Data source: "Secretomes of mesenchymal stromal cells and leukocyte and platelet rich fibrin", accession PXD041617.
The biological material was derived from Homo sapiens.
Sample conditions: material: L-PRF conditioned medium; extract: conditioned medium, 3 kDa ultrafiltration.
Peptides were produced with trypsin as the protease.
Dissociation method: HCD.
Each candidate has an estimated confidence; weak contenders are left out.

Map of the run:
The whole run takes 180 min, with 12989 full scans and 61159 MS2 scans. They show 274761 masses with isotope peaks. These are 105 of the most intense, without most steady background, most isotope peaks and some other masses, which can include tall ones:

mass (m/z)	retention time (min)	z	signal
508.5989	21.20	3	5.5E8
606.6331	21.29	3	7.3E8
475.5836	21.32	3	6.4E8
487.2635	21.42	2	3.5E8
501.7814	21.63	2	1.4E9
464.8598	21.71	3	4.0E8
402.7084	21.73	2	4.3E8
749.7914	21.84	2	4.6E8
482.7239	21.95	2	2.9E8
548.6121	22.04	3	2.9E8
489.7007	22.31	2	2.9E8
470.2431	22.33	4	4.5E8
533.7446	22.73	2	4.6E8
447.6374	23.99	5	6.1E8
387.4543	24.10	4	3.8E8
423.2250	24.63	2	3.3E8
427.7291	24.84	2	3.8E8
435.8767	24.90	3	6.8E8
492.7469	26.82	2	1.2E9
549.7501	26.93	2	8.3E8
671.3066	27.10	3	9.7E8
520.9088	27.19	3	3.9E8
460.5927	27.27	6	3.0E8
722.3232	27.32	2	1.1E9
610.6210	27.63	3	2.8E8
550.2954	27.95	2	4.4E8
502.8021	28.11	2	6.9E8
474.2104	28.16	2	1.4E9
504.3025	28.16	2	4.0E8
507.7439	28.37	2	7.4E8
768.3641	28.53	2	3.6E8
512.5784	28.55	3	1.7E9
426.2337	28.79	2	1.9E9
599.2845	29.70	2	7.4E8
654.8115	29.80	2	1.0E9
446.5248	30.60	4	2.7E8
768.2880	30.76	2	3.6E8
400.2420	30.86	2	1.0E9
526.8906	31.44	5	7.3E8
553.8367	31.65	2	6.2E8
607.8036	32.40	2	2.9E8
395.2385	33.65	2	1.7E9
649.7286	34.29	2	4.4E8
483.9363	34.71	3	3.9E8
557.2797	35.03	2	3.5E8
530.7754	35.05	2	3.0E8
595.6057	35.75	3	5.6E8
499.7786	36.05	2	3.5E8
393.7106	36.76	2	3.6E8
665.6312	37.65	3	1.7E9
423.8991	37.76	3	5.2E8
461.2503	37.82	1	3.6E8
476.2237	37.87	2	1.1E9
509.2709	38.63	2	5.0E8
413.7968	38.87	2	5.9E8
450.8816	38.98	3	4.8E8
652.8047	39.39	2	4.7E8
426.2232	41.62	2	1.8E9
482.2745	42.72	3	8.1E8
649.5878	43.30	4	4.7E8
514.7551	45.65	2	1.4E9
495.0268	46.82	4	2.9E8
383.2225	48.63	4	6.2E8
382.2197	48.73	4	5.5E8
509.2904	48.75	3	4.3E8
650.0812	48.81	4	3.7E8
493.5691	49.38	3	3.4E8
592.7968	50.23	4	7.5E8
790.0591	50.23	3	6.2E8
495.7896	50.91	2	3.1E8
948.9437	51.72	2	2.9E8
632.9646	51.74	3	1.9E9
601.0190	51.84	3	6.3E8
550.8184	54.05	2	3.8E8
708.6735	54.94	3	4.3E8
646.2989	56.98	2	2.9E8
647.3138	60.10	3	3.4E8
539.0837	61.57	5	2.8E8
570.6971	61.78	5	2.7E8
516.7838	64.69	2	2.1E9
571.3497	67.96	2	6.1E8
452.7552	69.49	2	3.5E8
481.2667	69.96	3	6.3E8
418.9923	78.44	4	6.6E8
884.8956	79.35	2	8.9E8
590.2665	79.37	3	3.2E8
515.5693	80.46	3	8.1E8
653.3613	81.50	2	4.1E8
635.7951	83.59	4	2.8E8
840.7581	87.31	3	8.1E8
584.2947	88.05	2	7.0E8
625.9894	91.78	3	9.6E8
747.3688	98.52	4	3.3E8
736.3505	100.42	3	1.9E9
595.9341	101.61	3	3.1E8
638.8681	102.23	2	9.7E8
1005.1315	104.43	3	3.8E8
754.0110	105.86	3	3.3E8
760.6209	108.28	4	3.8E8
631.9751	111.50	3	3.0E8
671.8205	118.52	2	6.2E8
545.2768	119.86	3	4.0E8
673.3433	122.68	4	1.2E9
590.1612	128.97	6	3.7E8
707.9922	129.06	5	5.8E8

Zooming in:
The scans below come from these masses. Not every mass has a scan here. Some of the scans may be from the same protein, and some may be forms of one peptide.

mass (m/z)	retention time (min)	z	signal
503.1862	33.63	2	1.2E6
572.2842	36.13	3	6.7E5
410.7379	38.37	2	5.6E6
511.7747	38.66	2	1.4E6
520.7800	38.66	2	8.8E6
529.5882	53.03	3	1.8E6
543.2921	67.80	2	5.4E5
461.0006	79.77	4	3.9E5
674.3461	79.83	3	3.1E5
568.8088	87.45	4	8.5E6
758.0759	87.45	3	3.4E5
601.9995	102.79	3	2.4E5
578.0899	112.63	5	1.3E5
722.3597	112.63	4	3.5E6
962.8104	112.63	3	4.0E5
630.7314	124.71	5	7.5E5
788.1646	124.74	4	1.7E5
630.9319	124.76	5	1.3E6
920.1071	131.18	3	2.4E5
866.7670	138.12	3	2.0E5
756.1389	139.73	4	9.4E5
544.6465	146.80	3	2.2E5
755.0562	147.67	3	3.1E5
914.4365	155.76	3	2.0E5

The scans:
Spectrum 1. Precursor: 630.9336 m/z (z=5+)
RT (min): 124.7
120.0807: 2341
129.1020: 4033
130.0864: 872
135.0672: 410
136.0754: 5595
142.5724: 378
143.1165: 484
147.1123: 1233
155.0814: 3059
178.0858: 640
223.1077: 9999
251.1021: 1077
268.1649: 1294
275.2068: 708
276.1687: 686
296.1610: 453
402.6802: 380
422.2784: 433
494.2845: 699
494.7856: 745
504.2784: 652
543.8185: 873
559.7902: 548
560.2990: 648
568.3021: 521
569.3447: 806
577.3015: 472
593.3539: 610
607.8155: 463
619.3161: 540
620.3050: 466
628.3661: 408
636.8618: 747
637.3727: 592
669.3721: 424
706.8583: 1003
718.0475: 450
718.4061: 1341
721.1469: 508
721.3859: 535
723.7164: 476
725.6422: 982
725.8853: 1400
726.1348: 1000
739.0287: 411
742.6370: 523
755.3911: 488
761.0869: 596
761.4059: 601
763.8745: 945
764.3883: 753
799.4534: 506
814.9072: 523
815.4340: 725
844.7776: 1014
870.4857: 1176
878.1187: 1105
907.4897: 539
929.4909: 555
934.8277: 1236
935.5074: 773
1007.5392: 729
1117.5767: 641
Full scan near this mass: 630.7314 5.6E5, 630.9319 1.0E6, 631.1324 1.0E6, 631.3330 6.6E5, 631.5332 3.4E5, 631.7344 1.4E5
Interpreted peaks: {"imm. F": 120.0807, "y1-H2O": 129.1020, "y1-NH3": 130.0864, "imm. Y": 136.0754, "y1": 147.1123, "int(PG)": 155.0814, "a2": 223.1077, "b2": 251.1021, "int(PGL)": 268.1649, "y2": 275.2068, "int(FK)": 276.1687, "y3": 422.2784, "y8++": 504.2784, "y9-NH3++": 559.7902, "y9++": 568.3021, "y4": 569.3447, "b6": 619.3161, "y11++": 706.8583, "b13++": 718.4061, "y19+++": 761.0869, "y12++": 763.8745, "y6": 799.4534, "y20+++": 815.4340, "y7": 870.4857, "y22+++": 878.1187, "y24+++": 934.8277, "y8": 1007.5392}
Plausible peptides:
#1 SYPGLTSYLVRVVSTNYNQHAMVFFKK as its M+1 isotope - 0.98
Source protein: Neutrophil gelatinase-associated lipocalin (LCN2, P80188)

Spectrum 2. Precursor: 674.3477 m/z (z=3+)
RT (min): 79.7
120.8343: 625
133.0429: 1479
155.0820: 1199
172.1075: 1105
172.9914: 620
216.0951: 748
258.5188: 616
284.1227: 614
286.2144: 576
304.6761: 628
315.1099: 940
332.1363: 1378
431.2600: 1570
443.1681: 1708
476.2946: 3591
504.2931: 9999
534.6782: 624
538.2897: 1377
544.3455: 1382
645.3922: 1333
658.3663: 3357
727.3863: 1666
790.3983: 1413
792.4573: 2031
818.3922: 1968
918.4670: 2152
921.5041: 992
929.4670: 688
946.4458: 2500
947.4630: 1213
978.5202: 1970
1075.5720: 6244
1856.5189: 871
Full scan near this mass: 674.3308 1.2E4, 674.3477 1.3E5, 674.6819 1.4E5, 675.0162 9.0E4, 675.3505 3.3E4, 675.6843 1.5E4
Interpreted peaks: {"imm. C(cam)": 133.0429, "int(PG)": 155.0820, "int(PGE)": 284.1227, "int(PGC(+57.02))": 315.1099, "y4": 431.2600, "int(PGC(+57.02)Q)": 443.1681, "a4": 476.2946, "b4": 504.2931, "y10++": 538.2897, "y5": 544.3455, "y6": 645.3922, "b6": 658.3663, "a7": 790.3983, "y7": 792.4573, "b7": 818.3922, "y8": 921.5041, "b8": 946.4458, "y9": 978.5202, "y10": 1075.5720}
Plausible peptides:
#1 RTFVPGC(+57.02)QPGEFTLGNIK - 0.99
Source protein: Neutrophil gelatinase-associated lipocalin (LCN2, P80188)

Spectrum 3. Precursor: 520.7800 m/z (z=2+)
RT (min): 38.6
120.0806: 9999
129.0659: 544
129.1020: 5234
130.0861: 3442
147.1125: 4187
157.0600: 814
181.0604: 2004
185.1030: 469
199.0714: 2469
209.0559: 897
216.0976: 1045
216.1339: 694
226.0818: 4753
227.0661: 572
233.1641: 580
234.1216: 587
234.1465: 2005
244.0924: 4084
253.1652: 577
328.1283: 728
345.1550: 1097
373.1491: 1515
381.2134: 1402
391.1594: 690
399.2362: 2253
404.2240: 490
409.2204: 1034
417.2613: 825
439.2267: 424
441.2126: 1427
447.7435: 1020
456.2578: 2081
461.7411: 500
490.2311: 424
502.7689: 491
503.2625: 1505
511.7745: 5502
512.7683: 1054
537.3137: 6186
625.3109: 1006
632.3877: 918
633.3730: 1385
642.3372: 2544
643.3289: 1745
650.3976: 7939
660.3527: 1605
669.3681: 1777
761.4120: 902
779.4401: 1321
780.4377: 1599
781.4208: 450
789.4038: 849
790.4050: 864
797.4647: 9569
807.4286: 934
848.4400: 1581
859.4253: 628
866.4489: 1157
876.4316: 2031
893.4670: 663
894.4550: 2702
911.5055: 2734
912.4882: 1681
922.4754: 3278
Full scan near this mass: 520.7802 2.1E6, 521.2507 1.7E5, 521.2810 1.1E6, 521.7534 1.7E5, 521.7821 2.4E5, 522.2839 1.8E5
Interpreted peaks: {"imm. F": 120.0806, "y1-H2O": 129.1020, "y1-NH3": 130.0861, "y1": 147.1125, "a2": 216.0976, "y2-H2O": 216.1339, "b2-H2O": 226.0818, "b2-NH3": 227.0661, "y2": 234.1465, "b2": 244.0924, "b3-H2O": 373.1491, "y3": 381.2134, "b3": 391.1594, "y6++": 399.2362, "int(FIR)": 417.2613, "y7-NH3++": 447.7435, "y7++": 456.2578, "precursor-H2O++": 511.7745, "y4": 537.3137, "y5-H2O": 632.3877, "y5-NH3": 633.3730, "b5-H2O": 642.3372, "y5": 650.3976, "b5": 660.3527, "y6-NH3": 780.4377, "b6-H2O": 789.4038, "b6-H2O iso1": 790.4050, "y6": 797.4647, "a7": 866.4489, "b7-H2O": 876.4316, "b7": 894.4550, "y7": 911.5055}
Plausible peptides:
#1 ENFIRFSK - 0.99
Source protein: Neutrophil gelatinase-associated lipocalin (LCN2, P80188)

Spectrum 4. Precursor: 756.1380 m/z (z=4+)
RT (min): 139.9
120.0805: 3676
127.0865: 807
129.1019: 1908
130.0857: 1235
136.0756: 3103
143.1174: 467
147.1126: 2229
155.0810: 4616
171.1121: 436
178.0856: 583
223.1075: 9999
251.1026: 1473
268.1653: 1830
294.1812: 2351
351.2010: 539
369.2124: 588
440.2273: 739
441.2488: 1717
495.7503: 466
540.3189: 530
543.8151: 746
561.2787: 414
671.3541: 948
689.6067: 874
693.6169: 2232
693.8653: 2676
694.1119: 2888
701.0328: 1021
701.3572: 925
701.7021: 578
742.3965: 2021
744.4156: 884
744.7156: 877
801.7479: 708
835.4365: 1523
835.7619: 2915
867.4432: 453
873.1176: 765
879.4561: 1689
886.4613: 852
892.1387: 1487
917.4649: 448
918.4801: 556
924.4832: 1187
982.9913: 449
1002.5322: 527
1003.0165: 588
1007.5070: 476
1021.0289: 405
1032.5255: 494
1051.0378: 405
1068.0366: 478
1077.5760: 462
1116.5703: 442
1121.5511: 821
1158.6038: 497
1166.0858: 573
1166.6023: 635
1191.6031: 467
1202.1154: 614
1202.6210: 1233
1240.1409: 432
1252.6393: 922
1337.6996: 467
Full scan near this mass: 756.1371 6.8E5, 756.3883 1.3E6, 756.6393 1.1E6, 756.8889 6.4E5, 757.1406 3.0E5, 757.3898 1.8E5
Interpreted peaks: {"imm. F": 120.0805, "int(PG-CO)": 127.0865, "y1-H2O": 129.1019, "y1-NH3": 130.0857, "imm. Y": 136.0756, "int(GL-CO)": 143.1174, "y1": 147.1126, "int(PG)": 155.0810, "int(GL)": 171.1121, "a2": 223.1075, "b2": 251.1026, "int(PGL)": 268.1653, "y2": 294.1812, "int(PGLT)": 369.2124, "y7++": 440.2273, "y3": 441.2488, "y8-NH3++": 495.7503, "y4": 540.3189, "y9++": 561.2787, "y5": 671.3541, "y24++++": 693.6169, "y24++++ iso1": 693.8653, "y24++++ iso2": 694.1119, "y6": 742.3965, "y20+++": 801.7479, "y21+++": 835.4365, "y22+++": 873.1176, "y7": 879.4561, "y23+++": 892.1387, "y24+++": 924.4832, "y8": 1007.5070, "y9": 1121.5511, "y19++": 1158.6038, "y20++": 1202.1154, "y20++ iso1": 1202.6210, "y21++": 1252.6393, "y23++": 1337.6996}
Plausible peptides:
#1 SYPGLTSYLVRVVSTNYNQHAMVFFK - 0.99
Source protein: Neutrophil gelatinase-associated lipocalin (LCN2, P80188)

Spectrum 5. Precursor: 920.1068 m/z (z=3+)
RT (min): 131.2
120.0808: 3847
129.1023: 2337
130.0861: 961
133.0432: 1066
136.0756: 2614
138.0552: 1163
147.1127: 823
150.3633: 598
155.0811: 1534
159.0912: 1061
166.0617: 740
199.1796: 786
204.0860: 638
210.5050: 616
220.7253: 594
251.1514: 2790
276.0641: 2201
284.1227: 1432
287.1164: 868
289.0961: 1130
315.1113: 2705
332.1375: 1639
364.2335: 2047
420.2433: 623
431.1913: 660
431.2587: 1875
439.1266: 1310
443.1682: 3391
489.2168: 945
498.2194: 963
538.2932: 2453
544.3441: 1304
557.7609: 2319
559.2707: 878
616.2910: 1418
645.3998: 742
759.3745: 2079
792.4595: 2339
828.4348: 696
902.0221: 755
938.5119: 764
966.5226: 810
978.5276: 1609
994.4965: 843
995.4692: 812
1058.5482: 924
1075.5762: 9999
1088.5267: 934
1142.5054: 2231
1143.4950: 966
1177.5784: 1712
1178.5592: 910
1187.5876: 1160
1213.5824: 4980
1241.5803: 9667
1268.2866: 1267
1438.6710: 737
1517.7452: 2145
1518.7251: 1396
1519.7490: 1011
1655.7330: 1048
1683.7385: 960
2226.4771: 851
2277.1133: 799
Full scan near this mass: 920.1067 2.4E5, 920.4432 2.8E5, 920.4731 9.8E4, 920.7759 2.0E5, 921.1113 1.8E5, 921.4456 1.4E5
Compared with scan 2, this peptide measures about 737.28 Da heavier. The peaks in common include scan 2's y4, y5, y6, y7, y9, y10 and y10++. Moved by the same mass: that scan's b4 to 1241.5803 (b9 here), b8 to 1683.7385 (b13 here).
Interpreted peaks: {"imm. F": 120.0808, "y1-H2O": 129.1023, "y1-NH3": 130.0861, "a1": 133.0432, "imm. Y": 136.0756, "y1": 147.1127, "int(PG)": 155.0811, "imm. W": 159.0912, "b2": 276.0641, "int(PGE)": 284.1227, "int(C(+57.02)Q)": 289.0961, "int(PGC(+57.02))": 315.1113, "int(PGEF)": 431.1913, "y4": 431.2587, "b3": 439.1266, "int(PGC(+57.02)Q)": 443.1682, "b7-H2O++": 489.2168, "b7++": 498.2194, "y10++": 538.2932, "y5": 544.3441, "y6": 645.3998, "y14++": 759.3745, "y7": 792.4595, "y9": 978.5276, "y10-NH3": 1058.5482, "y10": 1075.5762, "b8": 1142.5054, "a9": 1213.5824, "b9": 1241.5803, "y14": 1517.7452, "a13": 1655.7330, "b13": 1683.7385}
Plausible peptides:
#1 C(+57.02)DYWIRTFVPGC(+57.02)QPGEFTLGNIK - 0.99
Source protein: Neutrophil gelatinase-associated lipocalin (LCN2, P80188)

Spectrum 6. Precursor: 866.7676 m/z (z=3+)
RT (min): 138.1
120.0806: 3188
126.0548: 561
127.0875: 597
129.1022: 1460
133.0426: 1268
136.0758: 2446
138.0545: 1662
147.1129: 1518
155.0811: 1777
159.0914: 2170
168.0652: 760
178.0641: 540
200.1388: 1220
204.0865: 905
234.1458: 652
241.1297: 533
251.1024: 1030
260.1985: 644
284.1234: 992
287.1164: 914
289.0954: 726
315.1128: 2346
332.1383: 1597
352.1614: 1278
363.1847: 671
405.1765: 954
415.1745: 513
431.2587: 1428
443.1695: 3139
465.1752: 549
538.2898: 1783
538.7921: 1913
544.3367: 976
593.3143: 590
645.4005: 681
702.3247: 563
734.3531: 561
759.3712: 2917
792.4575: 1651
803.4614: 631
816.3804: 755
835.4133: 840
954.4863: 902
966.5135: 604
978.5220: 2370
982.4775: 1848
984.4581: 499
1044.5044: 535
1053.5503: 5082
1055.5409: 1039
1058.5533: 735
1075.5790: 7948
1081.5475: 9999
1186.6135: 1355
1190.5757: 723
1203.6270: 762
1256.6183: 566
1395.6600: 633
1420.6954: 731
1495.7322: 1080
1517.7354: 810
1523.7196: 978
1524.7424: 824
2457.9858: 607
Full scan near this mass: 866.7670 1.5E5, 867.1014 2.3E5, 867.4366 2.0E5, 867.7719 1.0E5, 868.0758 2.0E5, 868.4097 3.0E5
Relative to scan 5, the neutral mass is about 160.02 Da lighter. Recurring here: that scan's y5, y6, y7, y9, y10, y10++, y14 and y14++. Shifted by that mass: that scan's b8 to 982.4775 (b7 here), b9 to 1081.5475 (b8 here), b13 to 1523.7196 (b12 here).
Interpreted peaks: {"imm. F": 120.0806, "int(PG-CO)": 127.0875, "y1-H2O": 129.1022, "imm. C(cam)": 133.0426, "imm. Y": 136.0758, "y1": 147.1129, "int(PG)": 155.0811, "imm. W": 159.0914, "a2": 251.1024, "y2": 260.1985, "int(PGE)": 284.1234, "int(C(+57.02)Q)": 289.0954, "int(PGC(+57.02))": 315.1128, "y4": 431.2587, "int(PGC(+57.02)Q)": 443.1695, "b3": 465.1752, "y10++": 538.2898, "y10++ iso1": 538.7921, "y5": 544.3367, "y11-H2O++": 593.3143, "y6": 645.4005, "y13-NH3++": 702.3247, "b5": 734.3531, "y14++": 759.3712, "y7": 792.4575, "b6": 835.4133, "a7": 954.4863, "y9": 978.5220, "b7": 982.4775, "a8": 1053.5503, "y10-NH3": 1058.5533, "y10": 1075.5790, "b8": 1081.5475, "y11-NH3": 1186.6135, "y11": 1203.6270, "b11": 1395.6600, "y13": 1420.6954, "y14": 1517.7354, "b12": 1523.7196}
Plausible peptides:
#1 DYWIRTFVPGC(+57.02)QPGEFTLGNIK - 0.99
Source protein: Neutrophil gelatinase-associated lipocalin (LCN2, P80188)

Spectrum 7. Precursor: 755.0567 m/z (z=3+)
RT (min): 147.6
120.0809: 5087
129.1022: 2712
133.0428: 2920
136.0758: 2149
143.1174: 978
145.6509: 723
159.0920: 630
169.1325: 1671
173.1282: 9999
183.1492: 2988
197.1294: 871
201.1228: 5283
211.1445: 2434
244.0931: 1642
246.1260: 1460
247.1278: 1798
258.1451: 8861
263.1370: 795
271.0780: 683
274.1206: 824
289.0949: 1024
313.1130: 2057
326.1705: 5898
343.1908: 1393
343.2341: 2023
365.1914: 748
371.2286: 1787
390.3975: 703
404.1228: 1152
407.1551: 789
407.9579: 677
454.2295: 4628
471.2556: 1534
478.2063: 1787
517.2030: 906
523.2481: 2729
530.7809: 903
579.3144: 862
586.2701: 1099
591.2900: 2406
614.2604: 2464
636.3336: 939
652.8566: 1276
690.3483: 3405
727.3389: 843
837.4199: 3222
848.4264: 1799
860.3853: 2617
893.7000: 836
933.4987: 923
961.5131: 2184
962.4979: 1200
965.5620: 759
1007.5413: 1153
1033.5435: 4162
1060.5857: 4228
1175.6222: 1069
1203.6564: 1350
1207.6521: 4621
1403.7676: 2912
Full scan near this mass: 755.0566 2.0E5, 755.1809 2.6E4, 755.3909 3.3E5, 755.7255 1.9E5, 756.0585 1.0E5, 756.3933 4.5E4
Interpreted peaks: {"imm. F": 120.0809, "imm. C(cam)": 133.0428, "int(PV-CO)": 169.1325, "a2": 173.1282, "int(LP-CO)": 183.1492, "int(PV)": 197.1294, "b2": 201.1228, "int(LP)": 211.1445, "int(EN)": 244.0931, "int(C(+57.02)I-CO)": 246.1260, "y2": 247.1278, "b3": 258.1451, "int(C(+57.02)I)": 274.1206, "int(QC(+57.02))": 289.0949, "int(PID)": 326.1705, "a4": 343.2341, "int(NHI)": 365.1914, "b4": 371.2286, "int(DQC(+57.02))": 404.1228, "y3": 407.1551, "int(LPEN)": 454.2295, "int(PENH)": 478.2063, "y4-H2O": 517.2030, "b6-H2O": 579.3144, "int(PENHI)": 591.2900, "int(PIDQC(+57.02))": 614.2604, "b12++": 652.8566, "b8": 848.4264, "y7": 860.3853, "b9": 961.5131, "b10": 1060.5857, "b11": 1207.6521, "b13": 1403.7676}
Plausible peptides:
#1 SLGLPENHIVFPVPIDQC(+57.02)ID - 0.99
Source protein: Neutrophil gelatinase-associated lipocalin (LCN2, P80188)

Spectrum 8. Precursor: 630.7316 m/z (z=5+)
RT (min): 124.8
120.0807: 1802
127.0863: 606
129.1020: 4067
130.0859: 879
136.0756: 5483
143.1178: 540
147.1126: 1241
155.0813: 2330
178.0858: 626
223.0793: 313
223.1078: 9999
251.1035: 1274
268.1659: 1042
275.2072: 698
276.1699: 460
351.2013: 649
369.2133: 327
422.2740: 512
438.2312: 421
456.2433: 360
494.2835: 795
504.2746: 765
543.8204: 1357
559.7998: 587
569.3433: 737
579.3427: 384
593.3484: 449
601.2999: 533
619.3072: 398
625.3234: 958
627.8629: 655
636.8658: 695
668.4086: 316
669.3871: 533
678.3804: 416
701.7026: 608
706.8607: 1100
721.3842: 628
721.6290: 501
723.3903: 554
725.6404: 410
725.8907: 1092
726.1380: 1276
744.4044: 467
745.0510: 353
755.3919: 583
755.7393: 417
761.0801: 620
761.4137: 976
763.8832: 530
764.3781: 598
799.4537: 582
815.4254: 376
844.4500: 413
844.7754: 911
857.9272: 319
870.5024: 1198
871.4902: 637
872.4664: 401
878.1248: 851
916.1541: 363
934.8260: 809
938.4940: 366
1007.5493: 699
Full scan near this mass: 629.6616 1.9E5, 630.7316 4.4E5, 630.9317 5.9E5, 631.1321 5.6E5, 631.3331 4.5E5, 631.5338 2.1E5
Compared with scan 4, the neutral mass is about 128.10 Da heavier. The peaks in common include that scan's b2 and y1. Shifted by that mass: that scan's y2 to 422.2740 (y3 here), y3 to 569.3433 (y4 here), y4 to 668.4086 (y5 here), y5 to 799.4537 (y6 here), y6 to 870.5024 (y7 here).
Interpreted peaks: {"imm. F": 120.0807, "int(PG-CO)": 127.0863, "y1-H2O": 129.1020, "y1-NH3": 130.0859, "imm. Y": 136.0756, "y1": 147.1126, "int(PG)": 155.0813, "a2": 223.1078, "b2": 251.1035, "int(PGL)": 268.1659, "y2": 275.2072, "int(FK)": 276.1699, "int(PGLT)": 369.2133, "y3": 422.2740, "int(PGLTS)": 456.2433, "y8++": 504.2746, "y9-NH3++": 559.7998, "y4": 569.3433, "b6-H2O": 601.2999, "b6": 619.3072, "y10++": 625.3234, "y5": 668.4086, "y11++": 706.8607, "y18+++": 723.3903, "y19+++": 761.0801, "y19+++ iso1": 761.4137, "y12++": 763.8832, "y12++ iso1": 764.3781, "y6": 799.4537, "y20+++": 815.4254, "y21+++": 844.4500, "y14++": 857.9272, "y7": 870.5024, "y22+++": 878.1248, "y24+++": 934.8260, "y8": 1007.5493}
Plausible peptides:
#1 SYPGLTSYLVRVVSTNYNQHAMVFFKK - 0.99
Source protein: Neutrophil gelatinase-associated lipocalin (LCN2, P80188)

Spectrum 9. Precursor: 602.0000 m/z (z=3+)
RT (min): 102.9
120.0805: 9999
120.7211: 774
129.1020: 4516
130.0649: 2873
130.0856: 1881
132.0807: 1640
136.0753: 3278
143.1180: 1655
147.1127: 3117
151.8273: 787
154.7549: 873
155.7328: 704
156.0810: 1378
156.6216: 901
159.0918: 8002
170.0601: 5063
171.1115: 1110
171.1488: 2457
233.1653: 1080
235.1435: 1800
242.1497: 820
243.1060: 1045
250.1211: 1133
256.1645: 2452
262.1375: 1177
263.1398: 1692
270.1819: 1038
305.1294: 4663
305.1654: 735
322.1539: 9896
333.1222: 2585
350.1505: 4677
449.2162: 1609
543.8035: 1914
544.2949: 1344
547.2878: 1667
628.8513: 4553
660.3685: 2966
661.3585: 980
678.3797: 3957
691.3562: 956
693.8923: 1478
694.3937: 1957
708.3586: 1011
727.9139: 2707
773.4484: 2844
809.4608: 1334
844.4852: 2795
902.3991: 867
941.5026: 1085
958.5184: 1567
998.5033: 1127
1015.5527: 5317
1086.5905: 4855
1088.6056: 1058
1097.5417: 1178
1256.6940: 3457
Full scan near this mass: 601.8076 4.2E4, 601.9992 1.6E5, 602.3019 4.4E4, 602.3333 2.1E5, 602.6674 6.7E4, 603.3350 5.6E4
Interpreted peaks: {"y1-H2O": 129.1020, "y1-NH3": 130.0856, "imm. Y": 136.0753, "int(GL-CO)": 143.1180, "y1": 147.1127, "imm. W": 159.0918, "int(GL)": 171.1115, "int(YV-CO)": 235.1435, "int(GLA)": 242.1497, "int(VVG)": 256.1645, "y2": 262.1375, "int(YV)": 263.1398, "int(VGL)": 270.1819, "a2": 322.1539, "b2": 350.1505, "b3": 449.2162, "y10++": 543.8035, "y4": 547.2878, "y12++": 628.8513, "y5": 660.3685, "y13++": 678.3797, "y14++": 727.9139, "y6": 773.4484, "y15++": 809.4608, "y7": 844.4852, "y8-NH3": 941.5026, "y8": 958.5184, "y9": 1015.5527, "y10": 1086.5905, "y12": 1256.6940}
Plausible peptides:
#1 WYVVGLAGNAILREDK - 0.99
Source protein: Neutrophil gelatinase-associated lipocalin (LCN2, P80188)

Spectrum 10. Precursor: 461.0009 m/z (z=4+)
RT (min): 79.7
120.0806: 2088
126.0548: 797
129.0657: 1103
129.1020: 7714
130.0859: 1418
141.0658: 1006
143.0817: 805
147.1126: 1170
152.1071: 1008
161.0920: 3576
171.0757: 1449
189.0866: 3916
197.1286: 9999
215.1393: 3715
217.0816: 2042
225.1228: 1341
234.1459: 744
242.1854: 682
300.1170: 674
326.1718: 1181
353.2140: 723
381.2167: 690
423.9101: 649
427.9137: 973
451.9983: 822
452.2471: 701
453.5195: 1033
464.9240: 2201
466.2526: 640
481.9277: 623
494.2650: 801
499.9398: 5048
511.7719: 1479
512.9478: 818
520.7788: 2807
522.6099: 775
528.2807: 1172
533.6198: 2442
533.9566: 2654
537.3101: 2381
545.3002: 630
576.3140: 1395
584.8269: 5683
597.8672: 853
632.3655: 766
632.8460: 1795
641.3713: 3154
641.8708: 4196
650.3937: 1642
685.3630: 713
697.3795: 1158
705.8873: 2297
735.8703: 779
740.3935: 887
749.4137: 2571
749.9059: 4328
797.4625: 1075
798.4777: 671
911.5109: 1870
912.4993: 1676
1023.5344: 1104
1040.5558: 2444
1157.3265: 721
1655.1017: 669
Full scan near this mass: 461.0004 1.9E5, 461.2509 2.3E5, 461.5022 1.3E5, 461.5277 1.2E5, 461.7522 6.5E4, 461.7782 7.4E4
Compared with scan 3, this peptide measures about 800.43 Da heavier. The peaks in common include scan 3's y1, y2, y3, y4, y5, y6 and y7.
Interpreted peaks: {"imm. F": 120.0806, "y1-H2O": 129.1020, "y1-NH3": 130.0859, "y1": 147.1126, "int(TS-CO)": 161.0920, "int(TS-H2O)": 171.0757, "int(TS)": 189.0866, "a2": 215.1393, "int(SE)": 217.0816, "b2-H2O": 225.1228, "y2": 234.1459, "int(LK)": 242.1854, "b3-H2O": 326.1718, "y3": 381.2167, "y10+++": 427.9137, "y12+++": 499.9398, "y8-H2O++": 511.7719, "y8++": 520.7788, "y13+++": 533.6198, "y13+++ iso1": 533.9566, "y4": 537.3101, "y9-NH3++": 576.3140, "y9++": 584.8269, "y10-H2O++": 632.3655, "y10-NH3++": 632.8460, "y10++": 641.3713, "y10++ iso1": 641.8708, "y5": 650.3937, "y11-NH3++": 697.3795, "y11++": 705.8873, "y12-H2O++": 740.3935, "y12++": 749.4137, "y6": 797.4625, "y7": 911.5109, "y8-NH3": 1023.5344, "y8": 1040.5558}
Plausible peptides:
#1 ELTSELKENFIRFSK - 0.99
Source protein: Neutrophil gelatinase-associated lipocalin (LCN2, P80188)

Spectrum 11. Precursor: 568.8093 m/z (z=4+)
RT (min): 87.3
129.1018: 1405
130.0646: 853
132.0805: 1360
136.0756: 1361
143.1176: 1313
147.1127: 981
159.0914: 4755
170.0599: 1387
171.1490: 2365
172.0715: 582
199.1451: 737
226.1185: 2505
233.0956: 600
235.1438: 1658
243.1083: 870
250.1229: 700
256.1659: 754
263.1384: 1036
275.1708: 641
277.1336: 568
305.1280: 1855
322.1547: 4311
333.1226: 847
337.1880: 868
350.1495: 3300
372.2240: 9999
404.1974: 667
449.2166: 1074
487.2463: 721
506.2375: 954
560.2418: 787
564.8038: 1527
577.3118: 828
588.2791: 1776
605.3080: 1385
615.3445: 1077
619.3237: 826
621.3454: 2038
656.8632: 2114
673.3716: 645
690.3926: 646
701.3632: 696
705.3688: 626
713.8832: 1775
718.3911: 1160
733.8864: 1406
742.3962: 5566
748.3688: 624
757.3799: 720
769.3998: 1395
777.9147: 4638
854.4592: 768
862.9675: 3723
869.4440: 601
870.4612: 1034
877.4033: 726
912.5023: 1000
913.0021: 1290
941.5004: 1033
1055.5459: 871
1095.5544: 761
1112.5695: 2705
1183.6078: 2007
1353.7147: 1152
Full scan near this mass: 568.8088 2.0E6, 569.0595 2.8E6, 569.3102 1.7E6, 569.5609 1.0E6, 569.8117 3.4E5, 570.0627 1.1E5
Compared with scan 9, the neutral mass is about 468.23 Da heavier. Recurring here: that scan's b2, b3 and y1. Moved by the same mass, divided by the ion's charge: scan 9's y10++ to 777.9147 (y14++ here), y12++ to 862.9675 (y16++ here), y13++ to 912.5023 (y17++ here).
Interpreted peaks: {"y1-H2O": 129.1018, "imm. Y": 136.0756, "y1": 147.1127, "imm. W": 159.0914, "int(VV-CO)": 171.1490, "int(GN)": 172.0715, "int(VV)": 199.1451, "int(PQ)": 226.1185, "int(YV-CO)": 235.1438, "int(AGN)": 243.1083, "int(VVG)": 256.1659, "int(YV)": 263.1384, "y2": 275.1708, "a2": 322.1547, "b2": 350.1495, "y3": 372.2240, "b3": 449.2166, "y4": 487.2463, "y9++": 564.8038, "a5": 577.3118, "b5": 605.3080, "y5": 615.3445, "y10++": 621.3454, "y11++": 656.8632, "a6": 690.3926, "y12-NH3++": 705.3688, "y12++": 713.8832, "b6": 718.3911, "y13-NH3++": 733.8864, "y13++": 742.3962, "y14-NH3++": 769.3998, "y14++": 777.9147, "y16-NH3++": 854.4592, "y16++": 862.9675, "y17++": 912.5023, "y17++ iso1": 913.0021}
Plausible peptides:
#1 WYVVGLAGNAILREDKDPQK - 0.99
Source protein: Neutrophil gelatinase-associated lipocalin (LCN2, P80188)

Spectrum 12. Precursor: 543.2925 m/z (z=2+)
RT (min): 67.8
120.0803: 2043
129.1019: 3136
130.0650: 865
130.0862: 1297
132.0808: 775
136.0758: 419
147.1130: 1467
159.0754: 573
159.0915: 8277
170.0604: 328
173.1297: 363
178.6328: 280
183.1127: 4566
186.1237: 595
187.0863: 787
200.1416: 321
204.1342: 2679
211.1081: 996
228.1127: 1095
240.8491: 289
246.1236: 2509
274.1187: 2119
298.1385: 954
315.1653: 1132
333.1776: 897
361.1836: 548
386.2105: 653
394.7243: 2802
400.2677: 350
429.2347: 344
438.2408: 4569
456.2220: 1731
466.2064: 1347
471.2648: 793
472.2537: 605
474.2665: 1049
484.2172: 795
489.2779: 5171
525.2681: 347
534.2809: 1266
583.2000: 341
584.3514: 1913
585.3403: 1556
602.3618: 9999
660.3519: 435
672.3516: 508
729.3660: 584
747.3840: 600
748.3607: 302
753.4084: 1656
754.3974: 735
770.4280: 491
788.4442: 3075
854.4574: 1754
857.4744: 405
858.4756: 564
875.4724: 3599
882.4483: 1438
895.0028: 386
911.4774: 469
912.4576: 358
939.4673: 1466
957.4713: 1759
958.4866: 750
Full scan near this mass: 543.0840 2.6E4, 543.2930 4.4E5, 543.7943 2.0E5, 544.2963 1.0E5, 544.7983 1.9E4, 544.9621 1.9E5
Interpreted peaks: {"y1-H2O": 129.1019, "y1-NH3": 130.0862, "y1": 147.1130, "imm. W": 159.0915, "a2": 183.1127, "y2-H2O": 186.1237, "y2": 204.1342, "b2": 211.1081, "int(SW-CO)": 246.1236, "int(SW)": 274.1187, "b3": 298.1385, "y3-H2O": 315.1653, "y3": 333.1776, "y6-NH3++": 386.2105, "y6++": 394.7243, "y7-H2O++": 429.2347, "y7++": 438.2408, "a4": 456.2220, "b4-H2O": 466.2064, "y4-H2O": 471.2648, "y4-NH3": 472.2537, "b4": 484.2172, "y4": 489.2779, "precursor-H2O++": 534.2809, "y5-H2O": 584.3514, "y5-NH3": 585.3403, "y5": 602.3618, "b6": 753.4084, "y6-H2O": 770.4280, "y6": 788.4442, "a7": 854.4574, "y7": 875.4724, "b7": 882.4483, "a8": 911.4774, "b8": 939.4673}
Plausible peptides:
#1 (-17.03)-QVSWLREGK - 0.70

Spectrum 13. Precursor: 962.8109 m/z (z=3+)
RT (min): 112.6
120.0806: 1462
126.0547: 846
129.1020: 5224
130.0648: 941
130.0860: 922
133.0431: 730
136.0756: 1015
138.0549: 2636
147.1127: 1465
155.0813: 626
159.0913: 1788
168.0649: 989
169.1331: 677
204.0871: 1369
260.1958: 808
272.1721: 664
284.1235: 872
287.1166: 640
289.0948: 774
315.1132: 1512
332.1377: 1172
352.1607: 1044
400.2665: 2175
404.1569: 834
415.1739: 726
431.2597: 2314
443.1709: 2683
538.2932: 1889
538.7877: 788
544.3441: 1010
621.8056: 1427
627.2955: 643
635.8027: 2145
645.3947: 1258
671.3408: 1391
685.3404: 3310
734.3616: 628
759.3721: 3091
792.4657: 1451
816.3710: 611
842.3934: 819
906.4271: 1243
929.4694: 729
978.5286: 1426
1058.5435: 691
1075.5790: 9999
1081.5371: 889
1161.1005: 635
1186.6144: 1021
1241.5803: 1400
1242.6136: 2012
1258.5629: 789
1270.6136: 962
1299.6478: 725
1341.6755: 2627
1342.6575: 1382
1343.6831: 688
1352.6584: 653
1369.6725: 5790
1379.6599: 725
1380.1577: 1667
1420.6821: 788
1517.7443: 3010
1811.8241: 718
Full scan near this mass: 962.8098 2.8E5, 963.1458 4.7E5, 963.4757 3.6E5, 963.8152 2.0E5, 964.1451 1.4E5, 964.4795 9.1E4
Compared with scan 5, this peptide measures about 128.11 Da heavier. Recurring here: scan 5's y5, y6, y7, y9, y10, y10++, y14 and y14++. Moved by the same mass: that scan's b8 to 1270.6136 (b9 here), b9 to 1369.6725 (b10 here), b13 to 1811.8241 (b14 here).
Interpreted peaks: {"imm. F": 120.0806, "y1-H2O": 129.1020, "y1-NH3": 130.0860, "imm. C(cam)": 133.0431, "imm. Y": 136.0756, "y1": 147.1127, "int(PG)": 155.0813, "imm. W": 159.0913, "y2": 260.1958, "int(PGE)": 284.1235, "int(C(+57.02)Q)": 289.0948, "int(PGC(+57.02))": 315.1132, "b3": 404.1569, "y4": 431.2597, "int(PGC(+57.02)Q)": 443.1709, "y10++": 538.2932, "y5": 544.3441, "b9-NH3++": 627.2955, "b9++": 635.8027, "y6": 645.3947, "b10++": 685.3404, "y14++": 759.3721, "y7": 792.4657, "b13++": 842.3934, "b14++": 906.4271, "y9": 978.5286, "y10-NH3": 1058.5435, "y10": 1075.5790, "y11-NH3": 1186.6144, "a9": 1242.6136, "b9": 1270.6136, "y22++": 1299.6478, "a10": 1341.6755, "b10-NH3": 1352.6584, "b10": 1369.6725, "y23++": 1379.6599, "y23++ iso1": 1380.1577, "y13": 1420.6821, "y14": 1517.7443, "b14": 1811.8241}
Plausible peptides:
#1 KC(+57.02)DYWIRTFVPGC(+57.02)QPGEFTLGNIK - 0.99
Source protein: Neutrophil gelatinase-associated lipocalin (LCN2, P80188)

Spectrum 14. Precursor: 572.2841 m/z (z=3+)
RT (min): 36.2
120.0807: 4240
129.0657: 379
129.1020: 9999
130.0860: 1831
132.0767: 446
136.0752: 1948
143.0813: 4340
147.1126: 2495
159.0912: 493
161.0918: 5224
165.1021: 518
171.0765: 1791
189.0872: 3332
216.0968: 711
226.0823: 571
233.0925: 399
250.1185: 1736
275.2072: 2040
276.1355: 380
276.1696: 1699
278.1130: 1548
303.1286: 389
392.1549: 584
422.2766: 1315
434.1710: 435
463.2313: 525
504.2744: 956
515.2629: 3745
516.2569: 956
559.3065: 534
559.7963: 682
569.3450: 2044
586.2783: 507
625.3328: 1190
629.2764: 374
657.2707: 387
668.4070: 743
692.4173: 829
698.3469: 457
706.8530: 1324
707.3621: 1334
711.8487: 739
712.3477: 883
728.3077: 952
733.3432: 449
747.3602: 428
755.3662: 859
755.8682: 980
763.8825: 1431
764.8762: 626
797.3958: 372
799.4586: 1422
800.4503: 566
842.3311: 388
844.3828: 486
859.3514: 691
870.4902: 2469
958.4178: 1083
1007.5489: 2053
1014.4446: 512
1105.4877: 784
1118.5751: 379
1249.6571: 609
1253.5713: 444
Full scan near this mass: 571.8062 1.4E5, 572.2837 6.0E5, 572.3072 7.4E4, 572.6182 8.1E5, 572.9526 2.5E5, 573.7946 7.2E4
Against scan 8, this peptide measures about 1434.79 Da lighter. Shared peaks include that scan's y5, y6, y7, y8, y8++, y10++, y11++ and y12++.
Interpreted peaks: {"imm. F": 120.0807, "y1-H2O": 129.1020, "y1-NH3": 130.0860, "imm. Y": 136.0752, "y1": 147.1126, "a2": 161.0918, "b2-H2O": 171.0765, "b2": 189.0872, "int(TN)": 216.0968, "int(NY-CO)": 250.1185, "y2": 275.2072, "int(FK)": 276.1696, "int(NY)": 278.1130, "b3": 303.1286, "int(NYN)": 392.1549, "y3": 422.2766, "y8++": 504.2744, "y9-NH3++": 559.7963, "y4": 569.3450, "y10++": 625.3328, "y5": 668.4070, "y11-NH3++": 698.3469, "y11++": 706.8530, "y12-NH3++": 755.3662, "y12-NH3++ iso1": 755.8682, "y12++": 763.8825, "y6": 799.4586, "y7": 870.4902, "y8": 1007.5489, "y9-NH3": 1118.5751, "y10": 1249.6571}
Plausible peptides:
#1 STNYNQHAMVFFKK - 0.99
Source protein: Neutrophil gelatinase-associated lipocalin (LCN2, P80188)

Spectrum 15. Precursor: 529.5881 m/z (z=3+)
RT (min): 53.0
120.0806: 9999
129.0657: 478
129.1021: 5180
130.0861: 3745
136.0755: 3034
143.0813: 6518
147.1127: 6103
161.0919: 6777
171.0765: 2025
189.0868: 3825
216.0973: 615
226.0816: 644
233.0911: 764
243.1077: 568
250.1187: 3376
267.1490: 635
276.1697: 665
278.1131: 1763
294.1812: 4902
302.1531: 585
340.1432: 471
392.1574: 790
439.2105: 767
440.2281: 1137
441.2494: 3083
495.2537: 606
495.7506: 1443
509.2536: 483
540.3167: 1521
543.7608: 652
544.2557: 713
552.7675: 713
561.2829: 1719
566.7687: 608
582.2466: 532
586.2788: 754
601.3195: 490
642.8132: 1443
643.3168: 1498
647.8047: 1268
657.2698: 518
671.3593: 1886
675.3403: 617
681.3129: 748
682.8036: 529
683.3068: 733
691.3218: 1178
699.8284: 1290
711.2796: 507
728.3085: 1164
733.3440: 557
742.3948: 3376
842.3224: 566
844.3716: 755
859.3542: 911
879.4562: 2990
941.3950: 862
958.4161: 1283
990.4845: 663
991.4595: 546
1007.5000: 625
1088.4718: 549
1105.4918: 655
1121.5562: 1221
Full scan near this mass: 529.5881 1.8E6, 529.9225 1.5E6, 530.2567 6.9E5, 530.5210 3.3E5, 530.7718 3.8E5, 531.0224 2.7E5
Compared with scan 14, the neutral mass is about 128.09 Da lighter. Recurring here: scan 14's b2 and y1. Moved by the same mass: that scan's y3 to 294.1812 (y2 here), y4 to 441.2494 (y3 here), y5 to 540.3167 (y4 here), y6 to 671.3593 (y5 here), y7 to 742.3948 (y6 here).
Interpreted peaks: {"imm. F": 120.0806, "y1-H2O": 129.1021, "y1-NH3": 130.0861, "imm. Y": 136.0755, "y1": 147.1127, "a2": 161.0919, "b2-H2O": 171.0765, "b2": 189.0868, "int(TN)": 216.0973, "int(NQ)": 243.1077, "int(NY-CO)": 250.1187, "y2-H2O": 276.1697, "int(NY)": 278.1131, "y2": 294.1812, "int(AMV)": 302.1531, "int(HAM)": 340.1432, "int(NYN)": 392.1574, "int(HAMV)": 439.2105, "y7++": 440.2281, "y3": 441.2494, "y8-NH3++": 495.7506, "y4": 540.3167, "y9-NH3++": 552.7675, "y9++": 561.2829, "y10++": 642.8132, "y10++ iso1": 643.3168, "y5": 671.3593, "y11-NH3++": 691.3218, "y11++": 699.8284, "y6": 742.3948, "y7": 879.4562, "y8-NH3": 990.4845, "y9": 1121.5562}
Plausible peptides:
#1 STNYNQHAMVFFK - 0.99
Source protein: Neutrophil gelatinase-associated lipocalin (LCN2, P80188)

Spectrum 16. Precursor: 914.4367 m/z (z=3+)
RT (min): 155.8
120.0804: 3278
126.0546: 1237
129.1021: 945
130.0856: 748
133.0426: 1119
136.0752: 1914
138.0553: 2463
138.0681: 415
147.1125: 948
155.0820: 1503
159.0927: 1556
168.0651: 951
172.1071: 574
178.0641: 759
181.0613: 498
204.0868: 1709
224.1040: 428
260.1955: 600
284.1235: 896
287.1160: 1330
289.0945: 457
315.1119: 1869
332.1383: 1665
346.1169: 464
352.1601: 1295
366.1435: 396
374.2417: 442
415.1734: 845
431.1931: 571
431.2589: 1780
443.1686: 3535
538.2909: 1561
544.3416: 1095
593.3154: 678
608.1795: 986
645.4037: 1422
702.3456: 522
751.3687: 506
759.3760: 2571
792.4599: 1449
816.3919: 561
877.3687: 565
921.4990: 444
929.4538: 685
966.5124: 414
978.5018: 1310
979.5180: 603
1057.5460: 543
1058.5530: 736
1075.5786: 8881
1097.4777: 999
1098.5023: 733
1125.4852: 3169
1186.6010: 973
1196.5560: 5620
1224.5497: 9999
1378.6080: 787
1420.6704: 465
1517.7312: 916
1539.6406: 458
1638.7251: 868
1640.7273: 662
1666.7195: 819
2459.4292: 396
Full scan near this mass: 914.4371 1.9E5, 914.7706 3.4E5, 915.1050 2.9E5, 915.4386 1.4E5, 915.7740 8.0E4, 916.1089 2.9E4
Against scan 5, the neutral mass is about 17.01 Da lighter. Shared peaks include scan 5's y4, y5, y6, y7, y10, y10++, y14 and y14++. Shifted by that mass: that scan's b8 to 1125.4852, b9 to 1224.5497, b13 to 1666.7195.
Interpreted peaks: {"imm. F": 120.0804, "y1-H2O": 129.1021, "y1-NH3": 130.0856, "imm. C(cam)": 133.0426, "imm. Y": 136.0752, "y1": 147.1125, "int(PG)": 155.0820, "imm. W": 159.0927, "y2": 260.1955, "int(PGE)": 284.1235, "int(C(+57.02)Q)": 289.0945, "int(PGC(+57.02))": 315.1119, "int(GC(+57.02)Q)": 346.1169, "y3": 374.2417, "int(PGEF)": 431.1931, "y4": 431.2589, "int(PGC(+57.02)Q)": 443.1686, "y10++": 538.2909, "y5": 544.3416, "y11-H2O++": 593.3154, "b4": 608.1795, "y6": 645.4037, "y13-NH3++": 702.3456, "y14++": 759.3760, "y7": 792.4599, "b6": 877.3687, "y8": 921.4990, "y10-NH3": 1058.5530, "y10": 1075.5786, "a8": 1097.4777, "b8": 1125.4852, "y11-NH3": 1186.6010, "a9": 1196.5560, "b9": 1224.5497, "b11": 1378.6080, "y13": 1420.6704, "y14": 1517.7312, "a13": 1638.7251, "b13": 1666.7195}
Plausible peptides:
#1 C(+39.99)DYWIRTFVPGC(+57.02)QPGEFTLGNIK - 0.70
Source protein: Neutrophil gelatinase-associated lipocalin (LCN2, P80188), if the peptide is right

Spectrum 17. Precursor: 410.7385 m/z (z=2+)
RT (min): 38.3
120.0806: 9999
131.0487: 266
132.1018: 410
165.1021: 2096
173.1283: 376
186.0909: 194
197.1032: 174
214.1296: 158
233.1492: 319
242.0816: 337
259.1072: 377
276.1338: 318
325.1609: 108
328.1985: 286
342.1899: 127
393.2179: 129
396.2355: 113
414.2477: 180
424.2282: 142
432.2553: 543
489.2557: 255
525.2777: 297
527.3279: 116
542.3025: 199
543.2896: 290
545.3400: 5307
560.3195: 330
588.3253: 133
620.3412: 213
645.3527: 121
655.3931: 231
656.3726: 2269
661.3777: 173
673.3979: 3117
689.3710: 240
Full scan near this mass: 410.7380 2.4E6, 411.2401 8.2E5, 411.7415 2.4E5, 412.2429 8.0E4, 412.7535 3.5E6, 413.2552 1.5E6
Interpreted peaks: {"imm. F": 120.0806, "y1": 132.1018, "int(GR)": 214.1296, "y2": 233.1492, "b2-NH3": 259.1072, "b2": 276.1338, "y6-H2O++": 328.1985, "int(QGR)": 342.1899, "int(GRVT)": 414.2477, "b4": 489.2557, "y5-H2O": 527.3279, "y5": 545.3400, "b5": 588.3253, "y6-H2O": 655.3931, "y6-NH3": 656.3726, "a6": 661.3777, "y6": 673.3979, "b6": 689.3710}
Plausible peptides:
#1 FQGRVTI - 0.98
Source protein: Immunoglobulin heavy variable 1-69D (IGHV1-69D, A0A0B4J2H0) (or a close relative)

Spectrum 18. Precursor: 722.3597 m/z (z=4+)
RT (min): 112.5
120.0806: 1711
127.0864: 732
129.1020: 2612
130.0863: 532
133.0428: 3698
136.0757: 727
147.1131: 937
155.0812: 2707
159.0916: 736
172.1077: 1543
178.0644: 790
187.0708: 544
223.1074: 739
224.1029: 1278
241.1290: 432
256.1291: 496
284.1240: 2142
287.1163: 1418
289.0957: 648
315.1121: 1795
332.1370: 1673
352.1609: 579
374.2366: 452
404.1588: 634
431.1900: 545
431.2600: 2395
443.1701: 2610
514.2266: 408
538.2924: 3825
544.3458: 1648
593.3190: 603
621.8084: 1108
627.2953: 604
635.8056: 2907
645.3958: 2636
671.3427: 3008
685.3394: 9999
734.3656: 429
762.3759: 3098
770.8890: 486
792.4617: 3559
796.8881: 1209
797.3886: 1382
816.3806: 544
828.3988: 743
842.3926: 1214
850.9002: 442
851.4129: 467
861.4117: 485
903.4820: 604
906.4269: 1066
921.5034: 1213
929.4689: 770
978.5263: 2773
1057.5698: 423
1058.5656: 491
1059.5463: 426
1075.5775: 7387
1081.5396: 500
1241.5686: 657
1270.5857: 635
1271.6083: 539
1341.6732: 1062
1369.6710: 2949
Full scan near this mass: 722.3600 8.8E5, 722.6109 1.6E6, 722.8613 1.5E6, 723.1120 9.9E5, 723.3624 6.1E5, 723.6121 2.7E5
The same neutral mass as scan 13, at another charge and at about the same time. The peaks in common include that scan's y1, y4, y5, y6, y7, y9, y10 and y10++.
Interpreted peaks: {"imm. F": 120.0806, "int(PG-CO)": 127.0864, "y1-H2O": 129.1020, "y1-NH3": 130.0863, "imm. C(cam)": 133.0428, "imm. Y": 136.0757, "y1": 147.1131, "int(PG)": 155.0812, "imm. W": 159.0916, "int(GE)": 187.0708, "int(PGE)": 284.1240, "int(C(+57.02)Q)": 289.0957, "int(PGC(+57.02))": 315.1121, "y3": 374.2366, "b3": 404.1588, "int(PGEF)": 431.1900, "y4": 431.2600, "int(PGC(+57.02)Q)": 443.1701, "y10++": 538.2924, "y5": 544.3458, "y11-H2O++": 593.3190, "b9-NH3++": 627.2953, "b9++": 635.8056, "y6": 645.3958, "b10++": 685.3394, "b12++": 762.3759, "y7": 792.4617, "b13++": 842.3926, "b14++": 906.4269, "y8": 921.5034, "y9": 978.5263, "y10-H2O": 1057.5698, "y10-H2O iso1": 1058.5656, "y10": 1075.5775, "a10": 1341.6732, "b10": 1369.6710}
Plausible peptides:
#1 KC(+57.02)DYWIRTFVPGC(+57.02)QPGEFTLGNIK - 0.99
Source protein: Neutrophil gelatinase-associated lipocalin (LCN2, P80188)

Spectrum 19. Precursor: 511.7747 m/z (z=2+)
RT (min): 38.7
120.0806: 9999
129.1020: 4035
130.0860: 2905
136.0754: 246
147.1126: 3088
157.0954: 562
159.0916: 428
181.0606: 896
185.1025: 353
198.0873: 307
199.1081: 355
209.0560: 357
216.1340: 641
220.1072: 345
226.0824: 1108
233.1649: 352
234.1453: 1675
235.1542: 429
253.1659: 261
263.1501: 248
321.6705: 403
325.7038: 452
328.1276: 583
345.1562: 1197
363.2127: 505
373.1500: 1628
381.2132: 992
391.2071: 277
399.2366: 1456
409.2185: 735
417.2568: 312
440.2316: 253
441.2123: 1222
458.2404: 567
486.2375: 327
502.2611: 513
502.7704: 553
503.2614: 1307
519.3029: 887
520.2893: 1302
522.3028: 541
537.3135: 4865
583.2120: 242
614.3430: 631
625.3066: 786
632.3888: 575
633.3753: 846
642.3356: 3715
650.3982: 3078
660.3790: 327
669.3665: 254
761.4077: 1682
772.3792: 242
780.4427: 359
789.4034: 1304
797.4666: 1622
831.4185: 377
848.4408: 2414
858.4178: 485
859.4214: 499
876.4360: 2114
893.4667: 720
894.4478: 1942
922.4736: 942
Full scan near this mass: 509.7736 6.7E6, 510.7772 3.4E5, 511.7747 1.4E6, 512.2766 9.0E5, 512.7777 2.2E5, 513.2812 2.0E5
Against scan 3, the neutral mass is about 18.01 Da lighter. Recurring here: scan 3's y1, y2, y3, y4, y5, y6 and y6++. Shifted by that mass: that scan's b2 to 226.0824, b3 to 373.1500, b5 to 642.3356, b7 to 876.4360.
Interpreted peaks: {"imm. F": 120.0806, "y1-H2O": 129.1020, "y1-NH3": 130.0860, "y1": 147.1126, "a2": 198.0873, "b2-NH3": 209.0560, "y2-H2O": 216.1340, "b2": 226.0824, "y2": 234.1453, "b5++": 321.6705, "y5++": 325.7038, "a3": 345.1562, "b3": 373.1500, "y3": 381.2132, "int(RFS)": 391.2071, "y6++": 399.2366, "a4": 458.2404, "b4": 486.2375, "precursor-H2O++": 502.7704, "precursor-NH3++": 503.2614, "y4-H2O": 519.3029, "y4-NH3": 520.2893, "y4": 537.3135, "a5": 614.3430, "b5-NH3": 625.3066, "y5-H2O": 632.3888, "y5-NH3": 633.3753, "b5": 642.3356, "y5": 650.3982, "a6": 761.4077, "b6-NH3": 772.3792, "y6-NH3": 780.4427, "b6": 789.4034, "y6": 797.4666, "a7": 848.4408, "b7-H2O": 858.4178, "b7-H2O iso1": 859.4214, "b7": 876.4360}
Plausible peptides:
#1 (-18.01)-ENFIRFSK - 0.75
Source protein: Neutrophil gelatinase-associated lipocalin (LCN2, P80188), if the peptide is right

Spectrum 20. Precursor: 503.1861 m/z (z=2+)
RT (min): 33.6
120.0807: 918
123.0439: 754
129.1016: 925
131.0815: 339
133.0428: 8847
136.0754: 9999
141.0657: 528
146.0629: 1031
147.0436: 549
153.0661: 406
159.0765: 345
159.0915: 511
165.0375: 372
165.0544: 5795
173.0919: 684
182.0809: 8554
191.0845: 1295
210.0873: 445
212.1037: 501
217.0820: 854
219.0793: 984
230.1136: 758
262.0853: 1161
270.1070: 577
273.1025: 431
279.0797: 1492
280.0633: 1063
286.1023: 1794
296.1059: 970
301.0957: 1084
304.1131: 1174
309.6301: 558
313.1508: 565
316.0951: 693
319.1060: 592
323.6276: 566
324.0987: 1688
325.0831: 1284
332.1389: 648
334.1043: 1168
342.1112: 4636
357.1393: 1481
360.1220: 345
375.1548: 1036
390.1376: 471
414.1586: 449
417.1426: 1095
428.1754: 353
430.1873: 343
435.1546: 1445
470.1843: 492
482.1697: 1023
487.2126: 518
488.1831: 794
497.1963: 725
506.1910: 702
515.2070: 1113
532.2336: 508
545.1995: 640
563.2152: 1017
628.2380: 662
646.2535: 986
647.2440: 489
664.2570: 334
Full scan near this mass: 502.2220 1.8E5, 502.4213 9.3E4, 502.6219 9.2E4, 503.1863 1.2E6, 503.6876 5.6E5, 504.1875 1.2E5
Interpreted peaks: {"int(GT-CO)": 131.0815, "imm. C(cam)": 133.0428, "imm. Y": 136.0754, "int(GT-H2O)": 141.0657, "int(GT)": 159.0765, "int(TA)": 173.0919, "y1": 182.0809, "a2": 191.0845, "int(TAG-H2O)": 212.1037, "int(DT)": 217.0820, "b2": 219.0793, "int(TAG)": 230.1136, "int(TC(+57.02))": 262.0853, "int(SDT-H2O)": 286.1023, "int(GTC(+57.02)-H2O)": 301.0957, "int(SDT)": 304.1131, "b3-H2O": 316.0951, "int(GTC(+57.02))": 319.1060, "y2-H2O": 324.0987, "b3": 334.1043, "y2": 342.1112, "b4-H2O": 417.1426, "b4": 435.1546, "y4-H2O": 482.1697, "b5-H2O": 488.1831, "b5": 506.1910, "b6-H2O": 545.1995, "b6": 563.2152, "b7-H2O": 646.2535, "b7": 664.2570}
Plausible peptides:
#1 MSDTAGTC(+57.02)Y - 0.99
Source protein: Immunoglobulin mu heavy chain (P0DOX6)

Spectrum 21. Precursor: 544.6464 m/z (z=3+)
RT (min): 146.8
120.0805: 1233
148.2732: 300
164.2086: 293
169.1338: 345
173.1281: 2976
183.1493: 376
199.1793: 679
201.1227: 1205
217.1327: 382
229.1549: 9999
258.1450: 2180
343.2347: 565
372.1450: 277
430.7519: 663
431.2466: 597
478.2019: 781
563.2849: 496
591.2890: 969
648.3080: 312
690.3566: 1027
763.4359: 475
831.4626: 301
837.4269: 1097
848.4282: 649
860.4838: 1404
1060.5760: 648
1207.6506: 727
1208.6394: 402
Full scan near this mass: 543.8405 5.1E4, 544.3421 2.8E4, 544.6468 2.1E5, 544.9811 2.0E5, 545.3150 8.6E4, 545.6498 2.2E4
Relative to scan 7, the neutral mass is about 631.23 Da lighter. The peaks in common include scan 7's b2, b3, b8, b10 and b11. Shifted by that mass: scan 7's y7 to 229.1549 (y2 here).
Interpreted peaks: {"imm. F": 120.0805, "a2": 173.1281, "b2": 201.1227, "y2": 229.1549, "b3": 258.1450, "int(PENH)": 478.2019, "int(PENHI)": 591.2890, "int(PENHIV)": 690.3566, "b8": 848.4282, "b10": 1060.5760, "b11": 1207.6506}
Plausible peptides:
#1 SLGLPENHIVFPVPI - 0.85
Source protein: Neutrophil gelatinase-associated lipocalin (LCN2, P80188)

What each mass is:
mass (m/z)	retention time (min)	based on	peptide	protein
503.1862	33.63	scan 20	MSDTAGTC(+57.02)Y	Immunoglobulin mu heavy chain (P0DOX6)
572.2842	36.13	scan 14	STNYNQHAMVFFKK	LCN2
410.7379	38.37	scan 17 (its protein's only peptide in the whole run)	FQGRVTI	IGHV1-69D (or a close relative) (rests on one peptide)
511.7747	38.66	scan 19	(-18.01)-ENFIRFSK (uncertain)	LCN2, if the peptide is right
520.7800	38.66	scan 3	ENFIRFSK	LCN2
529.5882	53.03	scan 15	STNYNQHAMVFFK	LCN2
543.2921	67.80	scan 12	(-17.03)-QVSWLREGK (uncertain)	-
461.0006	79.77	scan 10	ELTSELKENFIRFSK	LCN2
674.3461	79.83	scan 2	RTFVPGC(+57.02)QPGEFTLGNIK	LCN2
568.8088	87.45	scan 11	WYVVGLAGNAILREDKDPQK	LCN2
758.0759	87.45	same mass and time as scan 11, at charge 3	WYVVGLAGNAILREDKDPQK	LCN2
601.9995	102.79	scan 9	WYVVGLAGNAILREDK	LCN2
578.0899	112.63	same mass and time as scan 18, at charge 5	KC(+57.02)DYWIRTFVPGC(+57.02)QPGEFTLGNIK	LCN2
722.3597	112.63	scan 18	KC(+57.02)DYWIRTFVPGC(+57.02)QPGEFTLGNIK	LCN2
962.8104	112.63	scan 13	KC(+57.02)DYWIRTFVPGC(+57.02)QPGEFTLGNIK	LCN2
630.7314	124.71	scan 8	SYPGLTSYLVRVVSTNYNQHAMVFFKK	LCN2
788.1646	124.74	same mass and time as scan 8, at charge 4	SYPGLTSYLVRVVSTNYNQHAMVFFKK	LCN2
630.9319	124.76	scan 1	SYPGLTSYLVRVVSTNYNQHAMVFFKK as its M+1 isotope	LCN2
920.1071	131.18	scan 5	C(+57.02)DYWIRTFVPGC(+57.02)QPGEFTLGNIK	LCN2
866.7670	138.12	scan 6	DYWIRTFVPGC(+57.02)QPGEFTLGNIK	LCN2
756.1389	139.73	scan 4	SYPGLTSYLVRVVSTNYNQHAMVFFK	LCN2
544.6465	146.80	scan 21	SLGLPENHIVFPVPI	LCN2
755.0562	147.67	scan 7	SLGLPENHIVFPVPIDQC(+57.02)ID	LCN2
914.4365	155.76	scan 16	C(+39.99)DYWIRTFVPGC(+57.02)QPGEFTLGNIK (uncertain)	LCN2, if the peptide is right

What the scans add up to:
- Scans 1, 2, 3, 4, 5, 6, 7, 8, 9, 10, 11, 13, 14, 15, 18 and 21: 14 peptides of Neutrophil gelatinase-associated lipocalin (LCN2, P80188). These scans cover residues 51-70, 95-145 and 163-197 of its 198 residues. Scans 16 and 19 may belong here too.